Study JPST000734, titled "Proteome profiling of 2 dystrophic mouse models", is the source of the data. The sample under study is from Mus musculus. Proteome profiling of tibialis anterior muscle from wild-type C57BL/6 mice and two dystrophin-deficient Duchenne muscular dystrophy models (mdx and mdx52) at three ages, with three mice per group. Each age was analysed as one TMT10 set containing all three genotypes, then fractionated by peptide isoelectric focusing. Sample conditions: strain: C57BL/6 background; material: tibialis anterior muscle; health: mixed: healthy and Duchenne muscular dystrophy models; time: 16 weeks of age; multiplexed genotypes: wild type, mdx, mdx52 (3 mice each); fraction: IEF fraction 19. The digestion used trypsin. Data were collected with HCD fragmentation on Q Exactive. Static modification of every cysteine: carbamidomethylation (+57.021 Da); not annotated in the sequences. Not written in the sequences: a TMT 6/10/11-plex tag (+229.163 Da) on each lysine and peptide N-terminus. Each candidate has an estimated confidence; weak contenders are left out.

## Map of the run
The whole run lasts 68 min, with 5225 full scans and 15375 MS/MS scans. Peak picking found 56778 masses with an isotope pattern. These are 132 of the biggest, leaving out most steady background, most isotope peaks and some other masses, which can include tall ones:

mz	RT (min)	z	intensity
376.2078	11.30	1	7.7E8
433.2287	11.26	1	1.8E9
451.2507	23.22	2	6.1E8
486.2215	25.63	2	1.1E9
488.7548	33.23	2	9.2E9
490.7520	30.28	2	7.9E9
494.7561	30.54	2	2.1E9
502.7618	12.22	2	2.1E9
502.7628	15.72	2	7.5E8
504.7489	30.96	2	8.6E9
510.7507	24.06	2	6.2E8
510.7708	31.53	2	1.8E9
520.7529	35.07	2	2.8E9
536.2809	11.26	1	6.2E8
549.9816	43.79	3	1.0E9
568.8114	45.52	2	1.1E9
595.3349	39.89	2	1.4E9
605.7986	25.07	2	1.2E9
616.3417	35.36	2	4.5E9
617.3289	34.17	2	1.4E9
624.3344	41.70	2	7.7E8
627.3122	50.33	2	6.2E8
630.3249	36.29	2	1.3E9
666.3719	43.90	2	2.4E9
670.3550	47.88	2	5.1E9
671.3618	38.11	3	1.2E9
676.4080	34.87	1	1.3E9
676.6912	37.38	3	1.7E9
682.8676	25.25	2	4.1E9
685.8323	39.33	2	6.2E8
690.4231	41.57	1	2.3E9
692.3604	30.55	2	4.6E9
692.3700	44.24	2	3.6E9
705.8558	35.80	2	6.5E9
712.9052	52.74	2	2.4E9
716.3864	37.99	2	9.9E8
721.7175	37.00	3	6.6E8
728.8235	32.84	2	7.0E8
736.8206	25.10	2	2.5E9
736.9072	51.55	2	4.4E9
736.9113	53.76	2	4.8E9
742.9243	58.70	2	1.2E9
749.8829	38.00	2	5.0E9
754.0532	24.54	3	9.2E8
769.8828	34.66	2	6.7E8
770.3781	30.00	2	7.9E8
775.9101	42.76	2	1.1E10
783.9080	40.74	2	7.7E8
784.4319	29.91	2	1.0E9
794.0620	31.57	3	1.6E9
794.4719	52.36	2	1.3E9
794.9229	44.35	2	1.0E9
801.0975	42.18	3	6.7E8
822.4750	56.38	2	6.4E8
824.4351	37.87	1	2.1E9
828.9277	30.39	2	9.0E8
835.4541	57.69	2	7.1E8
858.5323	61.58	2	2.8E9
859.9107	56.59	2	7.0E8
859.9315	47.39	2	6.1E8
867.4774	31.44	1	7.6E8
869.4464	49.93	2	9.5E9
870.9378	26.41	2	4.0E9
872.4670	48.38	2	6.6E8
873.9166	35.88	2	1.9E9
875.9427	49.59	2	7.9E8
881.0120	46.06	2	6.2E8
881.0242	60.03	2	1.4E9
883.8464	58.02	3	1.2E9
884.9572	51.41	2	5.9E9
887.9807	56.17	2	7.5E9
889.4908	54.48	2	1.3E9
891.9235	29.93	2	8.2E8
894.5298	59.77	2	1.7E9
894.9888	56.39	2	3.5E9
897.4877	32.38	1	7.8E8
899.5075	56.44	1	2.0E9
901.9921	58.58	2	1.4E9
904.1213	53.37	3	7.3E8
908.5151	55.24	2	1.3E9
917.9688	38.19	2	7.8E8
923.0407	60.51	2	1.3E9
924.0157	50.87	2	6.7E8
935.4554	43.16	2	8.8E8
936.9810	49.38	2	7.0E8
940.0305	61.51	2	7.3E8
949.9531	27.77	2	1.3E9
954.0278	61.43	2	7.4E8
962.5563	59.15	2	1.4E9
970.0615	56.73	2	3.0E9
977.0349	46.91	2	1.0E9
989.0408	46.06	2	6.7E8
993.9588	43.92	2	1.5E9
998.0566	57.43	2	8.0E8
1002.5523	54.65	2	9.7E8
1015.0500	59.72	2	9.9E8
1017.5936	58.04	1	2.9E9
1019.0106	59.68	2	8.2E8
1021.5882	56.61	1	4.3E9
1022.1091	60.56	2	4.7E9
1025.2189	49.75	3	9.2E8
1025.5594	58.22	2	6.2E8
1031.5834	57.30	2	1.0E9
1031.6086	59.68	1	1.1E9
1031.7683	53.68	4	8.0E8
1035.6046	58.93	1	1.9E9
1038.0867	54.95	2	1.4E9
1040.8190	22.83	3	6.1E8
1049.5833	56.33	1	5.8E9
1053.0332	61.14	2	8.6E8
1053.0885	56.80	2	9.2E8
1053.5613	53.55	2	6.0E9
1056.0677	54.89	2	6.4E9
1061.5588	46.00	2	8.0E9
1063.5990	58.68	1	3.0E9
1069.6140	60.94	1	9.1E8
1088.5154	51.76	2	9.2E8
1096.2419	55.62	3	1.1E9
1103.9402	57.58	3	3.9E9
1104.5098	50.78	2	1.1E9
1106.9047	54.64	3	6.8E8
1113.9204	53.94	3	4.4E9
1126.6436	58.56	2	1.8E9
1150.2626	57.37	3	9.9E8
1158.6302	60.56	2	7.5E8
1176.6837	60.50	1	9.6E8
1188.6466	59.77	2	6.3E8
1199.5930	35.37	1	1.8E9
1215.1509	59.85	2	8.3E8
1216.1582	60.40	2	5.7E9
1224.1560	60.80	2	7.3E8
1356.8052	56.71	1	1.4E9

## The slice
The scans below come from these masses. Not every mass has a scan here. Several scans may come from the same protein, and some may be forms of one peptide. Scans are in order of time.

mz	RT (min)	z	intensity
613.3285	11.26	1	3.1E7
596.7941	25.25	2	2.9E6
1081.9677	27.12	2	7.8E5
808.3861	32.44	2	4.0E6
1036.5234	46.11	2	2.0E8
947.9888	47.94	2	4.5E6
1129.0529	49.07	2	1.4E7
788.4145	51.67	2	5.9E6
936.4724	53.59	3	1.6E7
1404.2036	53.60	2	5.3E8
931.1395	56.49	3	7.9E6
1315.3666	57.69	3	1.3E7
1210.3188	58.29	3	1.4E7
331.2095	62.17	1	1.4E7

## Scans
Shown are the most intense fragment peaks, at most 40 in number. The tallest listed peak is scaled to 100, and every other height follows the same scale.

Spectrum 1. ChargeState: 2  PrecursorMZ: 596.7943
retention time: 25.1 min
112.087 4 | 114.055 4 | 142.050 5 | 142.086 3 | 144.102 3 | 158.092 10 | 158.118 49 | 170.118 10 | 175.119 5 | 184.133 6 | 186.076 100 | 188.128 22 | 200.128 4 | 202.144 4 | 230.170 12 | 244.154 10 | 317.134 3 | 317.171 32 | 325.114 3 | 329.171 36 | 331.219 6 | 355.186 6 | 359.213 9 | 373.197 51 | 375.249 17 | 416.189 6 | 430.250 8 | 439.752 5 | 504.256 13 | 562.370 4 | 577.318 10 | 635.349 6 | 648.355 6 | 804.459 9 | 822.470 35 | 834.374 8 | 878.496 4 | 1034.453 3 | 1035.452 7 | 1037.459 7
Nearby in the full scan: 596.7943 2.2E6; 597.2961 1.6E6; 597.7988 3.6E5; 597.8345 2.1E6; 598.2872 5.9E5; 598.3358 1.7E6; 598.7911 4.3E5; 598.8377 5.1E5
Assigned peaks: 230.170 is whole tag; 158.092 is y1-NH3+; 577.318 is b3+; 359.213 is b1+; 430.250 is b2+; 834.374 is y8+; 331.219 is a1+; 416.189 is y4+; 648.355 is b4+; 175.119 is y1+; 112.087 is imm R-NH3
Rank 1: EAFAED(-18.01)SGR
Probability: 0.30
Other possibilities: EAFAEDS(-18.01)GR [0.10]
The fragments leave the site open.
Source protein: Titin (Ttn, A2ASS6), if the peptide is right

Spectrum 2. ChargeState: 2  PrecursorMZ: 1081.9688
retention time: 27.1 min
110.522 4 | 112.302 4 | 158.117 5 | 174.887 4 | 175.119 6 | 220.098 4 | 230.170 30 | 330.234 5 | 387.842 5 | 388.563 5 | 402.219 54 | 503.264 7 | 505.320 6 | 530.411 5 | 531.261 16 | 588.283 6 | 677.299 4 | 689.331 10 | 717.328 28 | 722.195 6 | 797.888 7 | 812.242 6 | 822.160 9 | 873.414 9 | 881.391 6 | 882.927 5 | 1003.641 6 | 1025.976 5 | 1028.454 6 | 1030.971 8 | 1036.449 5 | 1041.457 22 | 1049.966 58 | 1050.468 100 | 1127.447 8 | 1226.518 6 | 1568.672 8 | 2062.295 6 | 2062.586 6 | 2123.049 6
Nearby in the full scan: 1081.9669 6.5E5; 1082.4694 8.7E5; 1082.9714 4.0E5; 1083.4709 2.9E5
Assigned peaks: 1050.468 is precursor-CH4SO++ M+1; 1049.966 is precursor-CH4SO++; 402.219 is b2+; 230.170 is whole tag; 717.328 is b5+; 531.261 is b3+; 689.331 is a5+; 873.414 is y9-CH4SO+; 1127.447 is b8+; 1568.672 is y15-CH4SO+; 503.264 is a3+; 175.119 is y1+; 588.283 is b4+; 1226.518 is b9+
Rank 1: GDEGEYSCVATNNSGM(+15.99)AR
Probability: 0.90
Other possibilities: none
Source protein: a variant or close relative of Titin (Ttn, A2ASS6)

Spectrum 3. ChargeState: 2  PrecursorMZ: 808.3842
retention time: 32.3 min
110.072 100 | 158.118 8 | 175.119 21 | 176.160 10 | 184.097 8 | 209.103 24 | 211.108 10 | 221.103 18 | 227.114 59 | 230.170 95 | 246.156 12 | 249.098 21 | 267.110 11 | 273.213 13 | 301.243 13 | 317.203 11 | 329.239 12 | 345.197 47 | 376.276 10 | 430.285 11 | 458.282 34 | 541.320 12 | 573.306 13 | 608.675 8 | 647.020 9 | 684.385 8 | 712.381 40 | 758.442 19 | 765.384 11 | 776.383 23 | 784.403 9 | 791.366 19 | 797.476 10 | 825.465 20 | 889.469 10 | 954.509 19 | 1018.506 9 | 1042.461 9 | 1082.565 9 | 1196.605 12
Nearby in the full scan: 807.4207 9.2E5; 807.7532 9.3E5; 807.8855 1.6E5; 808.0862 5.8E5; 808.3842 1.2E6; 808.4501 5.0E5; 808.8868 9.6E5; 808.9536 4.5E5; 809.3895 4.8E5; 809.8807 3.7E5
Assigned peaks: 110.072 is imm H; 230.170 is whole tag; 227.114 is y2+; 345.197 is b1+; 712.381 is b5-CH4SO+; 458.282 is b2+; 209.103 is y2-H2O+; 776.383 is b5+; 825.465 is b6-CH4SO+; 954.509 is b7-CH4SO+; 1196.605 is b9-CH4SO+; 541.320 is b3-CH4SO+; 317.203 is a1+; 430.285 is a2+; 889.469 is b6+; 1018.506 is b7+; 1082.565 is b8-CH4SO+
Rank 1: DLM(+15.99)GNIEQNEHA
Probability: 0.99
Other possibilities: none
Source protein: Macrophage mannose receptor 1 (Mrc1, Q61830)

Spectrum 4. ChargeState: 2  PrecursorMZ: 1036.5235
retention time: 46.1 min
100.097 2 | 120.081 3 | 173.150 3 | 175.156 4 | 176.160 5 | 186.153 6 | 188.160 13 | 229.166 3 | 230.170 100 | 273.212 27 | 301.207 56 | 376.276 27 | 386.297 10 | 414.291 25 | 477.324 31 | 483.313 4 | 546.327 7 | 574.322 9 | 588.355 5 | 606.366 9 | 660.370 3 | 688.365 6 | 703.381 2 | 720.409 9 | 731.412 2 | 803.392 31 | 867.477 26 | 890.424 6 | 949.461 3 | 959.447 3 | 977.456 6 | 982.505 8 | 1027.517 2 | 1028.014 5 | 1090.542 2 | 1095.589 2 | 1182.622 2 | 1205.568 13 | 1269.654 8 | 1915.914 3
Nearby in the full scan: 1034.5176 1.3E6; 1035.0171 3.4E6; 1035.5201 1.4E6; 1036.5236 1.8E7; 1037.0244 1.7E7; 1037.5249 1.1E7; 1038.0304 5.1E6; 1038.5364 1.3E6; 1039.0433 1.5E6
Assigned peaks: 230.170 is whole tag; 301.207 is b1+; 803.392 is b5+; 477.324 is y2+; 273.212 is a1+; 376.276 is y1+; 867.477 is y5+; 414.291 is b2+; 1205.568 is b9+; 386.297 is a2+; 606.366 is y3+; 574.322 is b3+; 720.409 is y4+; 982.505 is y6+; 1269.654 is y9+; 546.327 is a3+; 688.365 is b4+; 977.456 is b7+; 890.424 is b6+; 1028.014 is precursor-NH3++; 588.355 is y3-H2O+; 959.447 is b7-H2O+; 949.461 is a7+; 660.370 is a4+; 120.081 is imm F; 1090.542 is b8+; 1182.622 is y8+; 1095.589 is y7+; 1027.517 is precursor-H2O++; 703.381 is y4-NH3+
Rank 1: ALCNDSSLDFNETK
Probability: 0.99
Other possibilities: none
Source protein: Sarcoplasmic/endoplasmic reticulum calcium ATPase 1 (Atp2a1, Q8R429)

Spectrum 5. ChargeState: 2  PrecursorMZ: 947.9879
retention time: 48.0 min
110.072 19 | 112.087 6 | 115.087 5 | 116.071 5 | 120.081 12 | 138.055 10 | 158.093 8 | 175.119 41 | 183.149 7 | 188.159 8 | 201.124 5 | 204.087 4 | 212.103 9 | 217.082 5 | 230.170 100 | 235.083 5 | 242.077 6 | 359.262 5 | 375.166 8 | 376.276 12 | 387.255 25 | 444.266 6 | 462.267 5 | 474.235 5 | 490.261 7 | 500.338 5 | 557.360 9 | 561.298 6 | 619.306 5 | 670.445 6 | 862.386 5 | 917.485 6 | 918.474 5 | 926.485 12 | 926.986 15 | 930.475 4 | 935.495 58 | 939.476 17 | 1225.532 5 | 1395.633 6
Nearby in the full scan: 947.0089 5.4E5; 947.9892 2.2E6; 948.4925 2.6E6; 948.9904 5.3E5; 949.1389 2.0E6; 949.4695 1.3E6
Assigned peaks: 230.170 is whole tag; 175.119 is y1+; 387.255 is b1+; 939.476 is precursor-NH3++; 120.081 is imm F; 557.360 is b3+; 158.093 is y1-NH3+; 490.261 is y4+; 670.445 is b4+; 1395.633 is y12+; 112.087 is imm R-NH3; 1225.532 is y10+; 619.306 is y5+; 359.262 is a1+; 862.386 is y7+; 500.338 is b2+
Rank 1: R(+0.98)IGIFSENEEVTDR
Probability: 0.90
Other possibilities: none
Source protein: Sarcoplasmic/endoplasmic reticulum calcium ATPase 1 (Atp2a1, Q8R429)

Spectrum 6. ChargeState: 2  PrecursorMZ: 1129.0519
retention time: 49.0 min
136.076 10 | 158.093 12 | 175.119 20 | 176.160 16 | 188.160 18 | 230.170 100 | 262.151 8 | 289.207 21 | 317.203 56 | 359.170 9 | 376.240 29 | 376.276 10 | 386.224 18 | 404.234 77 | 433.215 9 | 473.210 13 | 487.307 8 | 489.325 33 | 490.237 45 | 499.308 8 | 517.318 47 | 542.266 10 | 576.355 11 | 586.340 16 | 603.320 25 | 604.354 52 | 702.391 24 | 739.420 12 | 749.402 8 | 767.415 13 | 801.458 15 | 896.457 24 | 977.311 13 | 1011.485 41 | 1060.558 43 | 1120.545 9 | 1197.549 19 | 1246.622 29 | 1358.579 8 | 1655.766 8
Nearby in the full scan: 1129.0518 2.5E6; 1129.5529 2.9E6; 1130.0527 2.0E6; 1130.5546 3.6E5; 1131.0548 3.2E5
Assigned peaks: 230.170 is whole tag; 404.234 is b2+; 317.203 is b1+; 604.354 is b4+; 517.318 is b3+; 490.237 is y5+; 1060.558 is y10+; 1011.485 is b7+; 489.325 is a3+; 1246.622 is y12+; 376.240 is a2+; 603.320 is y6+; 896.457 is b6+; 702.391 is y7+; 289.207 is a1+; 175.119 is y1+; 1197.549 is b9+; 386.224 is b2-H2O+; 586.340 is b4-H2O+; 801.458 is y8+; 473.210 is y5-NH3+; 767.415 is b5+; 739.420 is a5+; 158.093 is y1-NH3+; 576.355 is a4+; 136.076 is imm Y; 433.215 is y4+; 1120.545 is precursor-NH3++; 359.170 is y3-NH3+; 499.308 is b3-H2O+; 749.402 is b5-H2O+; 262.151 is y2+
Rank 1: SSLSYEDADCVVVIGGNSR
Probability: 0.99
Other possibilities: none
Source protein: Macrophage mannose receptor 1 (Mrc1, Q61830)

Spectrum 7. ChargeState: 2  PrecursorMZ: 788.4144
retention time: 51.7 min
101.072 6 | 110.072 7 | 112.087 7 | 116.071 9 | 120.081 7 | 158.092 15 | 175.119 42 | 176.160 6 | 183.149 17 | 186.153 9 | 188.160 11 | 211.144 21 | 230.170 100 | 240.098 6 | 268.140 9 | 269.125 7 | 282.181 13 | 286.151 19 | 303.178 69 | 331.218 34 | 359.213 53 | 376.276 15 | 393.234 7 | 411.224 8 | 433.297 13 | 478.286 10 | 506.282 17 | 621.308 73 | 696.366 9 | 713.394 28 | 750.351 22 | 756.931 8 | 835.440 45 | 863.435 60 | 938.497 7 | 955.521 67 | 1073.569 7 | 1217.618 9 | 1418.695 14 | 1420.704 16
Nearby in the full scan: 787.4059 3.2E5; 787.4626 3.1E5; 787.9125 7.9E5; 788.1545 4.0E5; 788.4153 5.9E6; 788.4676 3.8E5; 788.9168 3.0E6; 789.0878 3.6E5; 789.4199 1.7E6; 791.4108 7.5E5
Assigned peaks: nothing assigned
Rank 1: none found

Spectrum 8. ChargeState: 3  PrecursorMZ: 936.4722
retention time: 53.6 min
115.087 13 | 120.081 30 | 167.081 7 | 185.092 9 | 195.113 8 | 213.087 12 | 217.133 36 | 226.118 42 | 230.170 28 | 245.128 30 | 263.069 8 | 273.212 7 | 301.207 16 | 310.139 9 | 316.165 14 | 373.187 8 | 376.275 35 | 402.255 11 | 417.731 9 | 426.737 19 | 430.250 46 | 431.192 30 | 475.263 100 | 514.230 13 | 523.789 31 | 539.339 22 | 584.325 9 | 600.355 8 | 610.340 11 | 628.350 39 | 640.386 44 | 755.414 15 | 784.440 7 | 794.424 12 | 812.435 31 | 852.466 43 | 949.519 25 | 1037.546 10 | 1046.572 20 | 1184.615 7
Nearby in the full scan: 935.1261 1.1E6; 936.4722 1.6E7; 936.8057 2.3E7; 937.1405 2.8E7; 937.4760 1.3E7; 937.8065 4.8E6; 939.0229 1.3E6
Assigned peaks: 475.263 is y6++; 430.250 is b2+; 640.386 is y3+; 852.466 is y5+; 226.118 is int PQ; 628.350 is b4+; 217.133 is int FP-CO; 376.275 is y1+; 523.789 is y7++; 812.435 is b6+; 431.192 is int PFAD; 120.081 is imm F; 245.128 is int FP; 230.170 is whole tag; 949.519 is y6+; 539.339 is y2+; 1046.572 is y7+; 426.737 is y5++; 301.207 is b1+; 755.414 is y4+; 316.165 is int PFA; 213.087 is int PD; 794.424 is b6-H2O+; 610.340 is b4-H2O+; 402.255 is a2+; 1037.546 is b8+; 417.731 is y5-H2O++; 185.092 is int PS; 310.139 is int PPD; 195.113 is int PP; 600.355 is a4+; 263.069 is int DM(+15.99); 373.187 is int PQF; 273.212 is a1+; 784.440 is a6+; 167.081 is int PS-H2O; 1184.615 is b9+
Rank 1: AEPTPSPQFPFADM(+15.99)PPPDTYK
Probability: 0.99
Other possibilities: none
Source protein: Titin (Ttn, A2ASS6)

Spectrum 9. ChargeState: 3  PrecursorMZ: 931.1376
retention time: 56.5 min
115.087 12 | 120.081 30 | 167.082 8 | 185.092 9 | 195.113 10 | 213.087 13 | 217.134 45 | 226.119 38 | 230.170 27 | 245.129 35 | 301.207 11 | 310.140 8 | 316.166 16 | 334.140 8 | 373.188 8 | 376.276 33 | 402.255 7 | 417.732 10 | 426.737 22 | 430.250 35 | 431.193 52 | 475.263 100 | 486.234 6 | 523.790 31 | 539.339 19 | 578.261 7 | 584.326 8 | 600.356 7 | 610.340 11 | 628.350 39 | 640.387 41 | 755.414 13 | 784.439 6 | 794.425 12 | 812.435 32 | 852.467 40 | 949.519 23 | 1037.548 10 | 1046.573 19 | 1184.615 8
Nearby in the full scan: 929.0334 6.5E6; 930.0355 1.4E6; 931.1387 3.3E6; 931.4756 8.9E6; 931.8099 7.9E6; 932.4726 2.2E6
Compared with scan 8, the neutral mass is about 16.00 Da lighter. Recurring here: scan 8's y3+, y4+, y5+, y5++, y6+, y6++, y7+ and y7++.
Assigned peaks: 475.263 is y6++; 431.193 is int PFAD; 217.134 is int FP-CO; 640.387 is y3+; 852.467 is y5+; 628.350 is b4+; 226.119 is int PQ; 430.250 is b2+; 245.129 is int FP; 376.276 is y1+; 812.435 is b6+; 523.790 is y7++; 120.081 is imm F; 230.170 is whole tag; 949.519 is y6+; 426.737 is y5++; 539.339 is y2+; 1046.573 is y7+; 316.166 is int PFA; 213.087 is int PD; 755.414 is y4+; 794.425 is b6-H2O+; 301.207 is b1+; 610.340 is b4-H2O+; 1037.548 is b8+; 195.113 is int PP; 417.732 is y5-H2O++; 185.092 is int PS; 334.140 is int FAD; 1184.615 is b9+; 310.140 is int PPD; 373.188 is int PQF; 167.082 is int PS-H2O; 402.255 is a2+; 600.356 is a4+; 784.439 is a6+
Rank 1: AEPTPSPQFPFADMPPPDTYK
Probability: 0.99
Other possibilities: none
Source protein: Titin (Ttn, A2ASS6)

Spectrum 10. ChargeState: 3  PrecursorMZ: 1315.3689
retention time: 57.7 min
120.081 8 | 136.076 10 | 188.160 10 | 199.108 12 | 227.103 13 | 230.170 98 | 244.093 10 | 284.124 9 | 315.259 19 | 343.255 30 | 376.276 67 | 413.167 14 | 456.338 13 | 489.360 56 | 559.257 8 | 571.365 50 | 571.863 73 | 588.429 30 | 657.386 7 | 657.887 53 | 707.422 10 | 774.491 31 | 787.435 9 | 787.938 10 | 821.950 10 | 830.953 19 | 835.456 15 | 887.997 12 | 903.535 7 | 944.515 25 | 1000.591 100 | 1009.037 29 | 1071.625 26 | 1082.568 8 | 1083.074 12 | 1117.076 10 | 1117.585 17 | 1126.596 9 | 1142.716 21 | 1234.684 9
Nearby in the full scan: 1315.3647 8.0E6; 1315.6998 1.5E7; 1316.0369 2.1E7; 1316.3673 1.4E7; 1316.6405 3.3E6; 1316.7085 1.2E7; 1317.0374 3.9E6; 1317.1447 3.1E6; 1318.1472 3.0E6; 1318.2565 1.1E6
Assigned peaks: 1000.591 is y7+; 230.170 is whole tag; 571.863 is b6++; 376.276 is y1+; 489.360 is y2+; 657.887 is b8++; 571.365 is b3+; 774.491 is y5+; 343.255 is b1+; 588.429 is y3+; 1009.037 is b14++; 1071.625 is y8+; 944.515 is b13++; 1142.716 is b6+; 315.259 is a1+; 830.953 is b11++; 1117.585 is b16-H2O++ M+1; 413.167 is int PEGE; 456.338 is b2+; 227.103 is int PE; 199.108 is int PE-CO; 1083.074 is b15++ M+1; 787.938 is b10++ M+1; 707.422 is b9++; 136.076 is imm Y; 821.950 is b11-H2O++; 1117.076 is b16-H2O++; 244.093 is int NE; 787.435 is b10++; 284.124 is int PEG; 1234.684 is y9+; 120.081 is imm F; 1082.568 is b15++; 903.535 is y6+
Rank 1: IIDKVDGDVCSLNEFSITGSTYAPEGEVLK
Probability: 0.99
Other possibilities: none
Source protein: Sarcoplasmic/endoplasmic reticulum calcium ATPase 1 (Atp2a1, Q8R429)

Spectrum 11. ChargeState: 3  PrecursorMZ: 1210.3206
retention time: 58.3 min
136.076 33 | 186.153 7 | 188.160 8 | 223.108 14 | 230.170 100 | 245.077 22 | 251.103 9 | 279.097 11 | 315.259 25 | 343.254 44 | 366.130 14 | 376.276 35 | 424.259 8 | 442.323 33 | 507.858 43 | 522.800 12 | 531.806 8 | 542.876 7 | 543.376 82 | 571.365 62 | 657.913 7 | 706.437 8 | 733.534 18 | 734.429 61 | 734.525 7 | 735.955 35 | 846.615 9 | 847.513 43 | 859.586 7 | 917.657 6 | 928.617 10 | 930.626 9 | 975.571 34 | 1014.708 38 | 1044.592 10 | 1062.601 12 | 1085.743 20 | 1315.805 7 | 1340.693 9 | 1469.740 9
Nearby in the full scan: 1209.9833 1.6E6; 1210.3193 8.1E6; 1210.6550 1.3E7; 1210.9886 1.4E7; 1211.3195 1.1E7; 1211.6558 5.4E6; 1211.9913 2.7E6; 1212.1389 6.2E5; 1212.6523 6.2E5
Assigned peaks: 230.170 is whole tag; 543.376 is y6++; 571.365 is b3+; 734.429 is b4+; 343.254 is b1+; 507.858 is y5++; 847.513 is b5+; 1014.708 is y5+; 735.955 is y10++; 376.276 is y1+; 975.571 is b6+; 136.076 is imm Y; 442.323 is b2+; 315.259 is a1+; 245.077 is int DE; 1085.743 is y6+; 733.534 is y2+; 366.130 is int SYD; 223.108 is int SY-CO; 1062.601 is b7+; 279.097 is int YD; 1044.592 is b7-H2O+; 1340.693 is b9+; 1469.740 is b10+; 846.615 is y3+; 251.103 is int SY; 706.437 is a4+; 657.913 is y8++; 917.657 is y4+
Rank 1: IVEYLQSYDEITAMTGDGVNDAPALKK
Probability: 0.99
Other possibilities: none
Source protein: Sarcoplasmic/endoplasmic reticulum calcium ATPase 1 (Atp2a1, Q8R429)

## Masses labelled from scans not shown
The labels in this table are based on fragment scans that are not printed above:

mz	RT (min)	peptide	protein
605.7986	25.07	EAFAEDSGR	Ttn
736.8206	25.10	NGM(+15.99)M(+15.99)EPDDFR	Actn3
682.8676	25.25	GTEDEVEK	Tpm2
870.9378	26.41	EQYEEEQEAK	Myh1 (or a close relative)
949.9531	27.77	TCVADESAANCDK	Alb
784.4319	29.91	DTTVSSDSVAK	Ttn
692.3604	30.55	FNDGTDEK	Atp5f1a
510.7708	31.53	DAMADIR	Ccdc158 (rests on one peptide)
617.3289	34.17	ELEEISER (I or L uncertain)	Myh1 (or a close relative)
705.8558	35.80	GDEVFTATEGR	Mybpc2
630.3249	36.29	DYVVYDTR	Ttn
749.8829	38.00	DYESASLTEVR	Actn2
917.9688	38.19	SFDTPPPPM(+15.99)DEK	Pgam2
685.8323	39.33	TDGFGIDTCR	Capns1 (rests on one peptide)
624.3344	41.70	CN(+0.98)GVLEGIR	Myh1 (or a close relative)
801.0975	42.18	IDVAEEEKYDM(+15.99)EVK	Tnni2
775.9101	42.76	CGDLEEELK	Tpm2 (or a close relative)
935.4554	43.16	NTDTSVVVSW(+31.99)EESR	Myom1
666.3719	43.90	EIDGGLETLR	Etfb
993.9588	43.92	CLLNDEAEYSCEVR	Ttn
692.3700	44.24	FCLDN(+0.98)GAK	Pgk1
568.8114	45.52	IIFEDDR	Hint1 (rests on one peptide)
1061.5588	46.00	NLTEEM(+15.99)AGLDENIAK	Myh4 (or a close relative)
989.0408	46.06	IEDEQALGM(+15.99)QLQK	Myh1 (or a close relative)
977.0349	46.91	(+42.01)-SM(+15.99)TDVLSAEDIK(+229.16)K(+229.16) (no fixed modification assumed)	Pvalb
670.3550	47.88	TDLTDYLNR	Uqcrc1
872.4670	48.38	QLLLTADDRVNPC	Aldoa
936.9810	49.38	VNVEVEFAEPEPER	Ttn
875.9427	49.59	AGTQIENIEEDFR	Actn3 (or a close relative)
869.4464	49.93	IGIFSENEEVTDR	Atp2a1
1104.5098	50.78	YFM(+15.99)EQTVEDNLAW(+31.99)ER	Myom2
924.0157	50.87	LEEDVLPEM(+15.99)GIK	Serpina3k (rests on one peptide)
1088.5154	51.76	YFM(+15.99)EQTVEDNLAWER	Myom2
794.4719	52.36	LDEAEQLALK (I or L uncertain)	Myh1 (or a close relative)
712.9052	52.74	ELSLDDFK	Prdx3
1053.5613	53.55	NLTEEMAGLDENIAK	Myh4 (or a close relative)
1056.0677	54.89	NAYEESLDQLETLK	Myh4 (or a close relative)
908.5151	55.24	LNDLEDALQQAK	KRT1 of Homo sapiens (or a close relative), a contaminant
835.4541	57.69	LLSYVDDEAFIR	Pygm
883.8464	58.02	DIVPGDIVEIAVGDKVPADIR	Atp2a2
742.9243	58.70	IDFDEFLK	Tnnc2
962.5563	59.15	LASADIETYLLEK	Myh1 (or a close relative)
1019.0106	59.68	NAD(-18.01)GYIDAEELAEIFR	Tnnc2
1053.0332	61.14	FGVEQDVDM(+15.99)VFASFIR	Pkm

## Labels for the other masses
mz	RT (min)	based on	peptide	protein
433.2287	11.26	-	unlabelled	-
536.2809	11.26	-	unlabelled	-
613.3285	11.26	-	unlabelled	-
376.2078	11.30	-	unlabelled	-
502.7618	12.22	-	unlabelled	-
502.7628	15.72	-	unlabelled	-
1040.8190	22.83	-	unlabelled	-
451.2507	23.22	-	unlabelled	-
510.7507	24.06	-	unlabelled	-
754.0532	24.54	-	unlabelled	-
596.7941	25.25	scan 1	EAFAED(-18.01)SGR (only a guess)	Ttn, if the peptide is right
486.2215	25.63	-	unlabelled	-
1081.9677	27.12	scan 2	GDEGEYSCVATNNSGM(+15.99)AR	a variant or close relative of Ttn
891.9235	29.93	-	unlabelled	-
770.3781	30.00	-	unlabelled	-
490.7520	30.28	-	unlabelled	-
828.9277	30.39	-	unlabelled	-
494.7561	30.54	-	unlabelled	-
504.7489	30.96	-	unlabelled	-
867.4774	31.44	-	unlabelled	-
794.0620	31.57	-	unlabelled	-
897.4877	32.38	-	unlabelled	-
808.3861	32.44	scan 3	DLM(+15.99)GNIEQNEHA	Mrc1
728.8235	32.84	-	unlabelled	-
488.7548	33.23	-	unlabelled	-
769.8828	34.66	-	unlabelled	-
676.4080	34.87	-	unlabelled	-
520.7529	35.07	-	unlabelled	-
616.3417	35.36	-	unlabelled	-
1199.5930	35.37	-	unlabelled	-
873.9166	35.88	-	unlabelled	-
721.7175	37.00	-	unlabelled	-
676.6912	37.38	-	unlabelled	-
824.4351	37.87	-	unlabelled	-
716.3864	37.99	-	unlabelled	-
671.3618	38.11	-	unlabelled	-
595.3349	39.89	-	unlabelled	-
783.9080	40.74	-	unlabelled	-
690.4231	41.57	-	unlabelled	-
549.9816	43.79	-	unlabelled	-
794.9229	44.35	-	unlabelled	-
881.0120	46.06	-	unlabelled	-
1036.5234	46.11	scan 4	ALCNDSSLDFNETK	Atp2a1
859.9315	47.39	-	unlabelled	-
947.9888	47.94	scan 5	R(+0.98)IGIFSENEEVTDR	Atp2a1
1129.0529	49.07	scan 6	SSLSYEDADCVVVIGGNSR	Mrc1
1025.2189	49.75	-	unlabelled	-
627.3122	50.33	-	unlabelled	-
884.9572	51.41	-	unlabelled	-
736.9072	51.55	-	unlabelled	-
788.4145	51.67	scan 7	unlabelled	-
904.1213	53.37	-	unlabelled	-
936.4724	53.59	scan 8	AEPTPSPQFPFADM(+15.99)PPPDTYK	Ttn
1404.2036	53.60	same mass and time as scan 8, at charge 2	AEPTPSPQFPFADM(+15.99)PPPDTYK	Ttn
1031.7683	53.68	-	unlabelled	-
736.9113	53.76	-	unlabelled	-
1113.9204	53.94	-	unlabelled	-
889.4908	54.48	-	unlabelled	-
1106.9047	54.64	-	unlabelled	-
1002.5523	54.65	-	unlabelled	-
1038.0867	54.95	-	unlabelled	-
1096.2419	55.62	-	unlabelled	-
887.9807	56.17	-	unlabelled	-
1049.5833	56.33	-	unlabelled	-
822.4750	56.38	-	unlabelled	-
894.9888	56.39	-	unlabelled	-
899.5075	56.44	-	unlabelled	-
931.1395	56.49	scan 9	AEPTPSPQFPFADMPPPDTYK	Ttn
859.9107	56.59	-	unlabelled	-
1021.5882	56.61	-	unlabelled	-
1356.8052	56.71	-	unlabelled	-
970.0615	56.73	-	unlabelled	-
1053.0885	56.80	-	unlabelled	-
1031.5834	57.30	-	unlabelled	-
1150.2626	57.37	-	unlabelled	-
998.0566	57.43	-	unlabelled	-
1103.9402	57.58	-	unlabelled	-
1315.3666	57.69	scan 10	IIDKVDGDVCSLNEFSITGSTYAPEGEVLK	Atp2a1
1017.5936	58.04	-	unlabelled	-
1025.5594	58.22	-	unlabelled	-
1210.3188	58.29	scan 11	IVEYLQSYDEITAMTGDGVNDAPALKK	Atp2a1
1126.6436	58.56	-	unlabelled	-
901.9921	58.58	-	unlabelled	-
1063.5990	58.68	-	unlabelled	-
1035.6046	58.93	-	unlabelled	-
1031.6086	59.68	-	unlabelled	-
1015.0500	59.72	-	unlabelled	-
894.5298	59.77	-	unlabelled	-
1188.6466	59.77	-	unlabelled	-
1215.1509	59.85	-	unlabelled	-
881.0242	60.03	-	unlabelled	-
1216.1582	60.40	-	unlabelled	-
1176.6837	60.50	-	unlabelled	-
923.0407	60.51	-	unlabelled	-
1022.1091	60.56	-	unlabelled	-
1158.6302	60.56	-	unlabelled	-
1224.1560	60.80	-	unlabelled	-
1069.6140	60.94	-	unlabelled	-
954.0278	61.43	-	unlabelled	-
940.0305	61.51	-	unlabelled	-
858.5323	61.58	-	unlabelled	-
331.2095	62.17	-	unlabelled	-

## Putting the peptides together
- Scans 2, 8 and 9: 2 peptides of Titin (Ttn, A2ASS6) or of its close relatives. Scan 1 may belong here too.
- Scans 3 and 6: 2 peptides of Macrophage mannose receptor 1 (Mrc1, Q61830). These scans cover residues 1042-1060 and 1443-1454 of its 1456 residues.
- Scans 4, 5, 10 and 11: 4 peptides of Sarcoplasmic/endoplasmic reticulum calcium ATPase 1 (Atp2a1, Q8R429). These scans cover residues 368-397, 418-431, 638-651 and 687-713 of its 994 residues.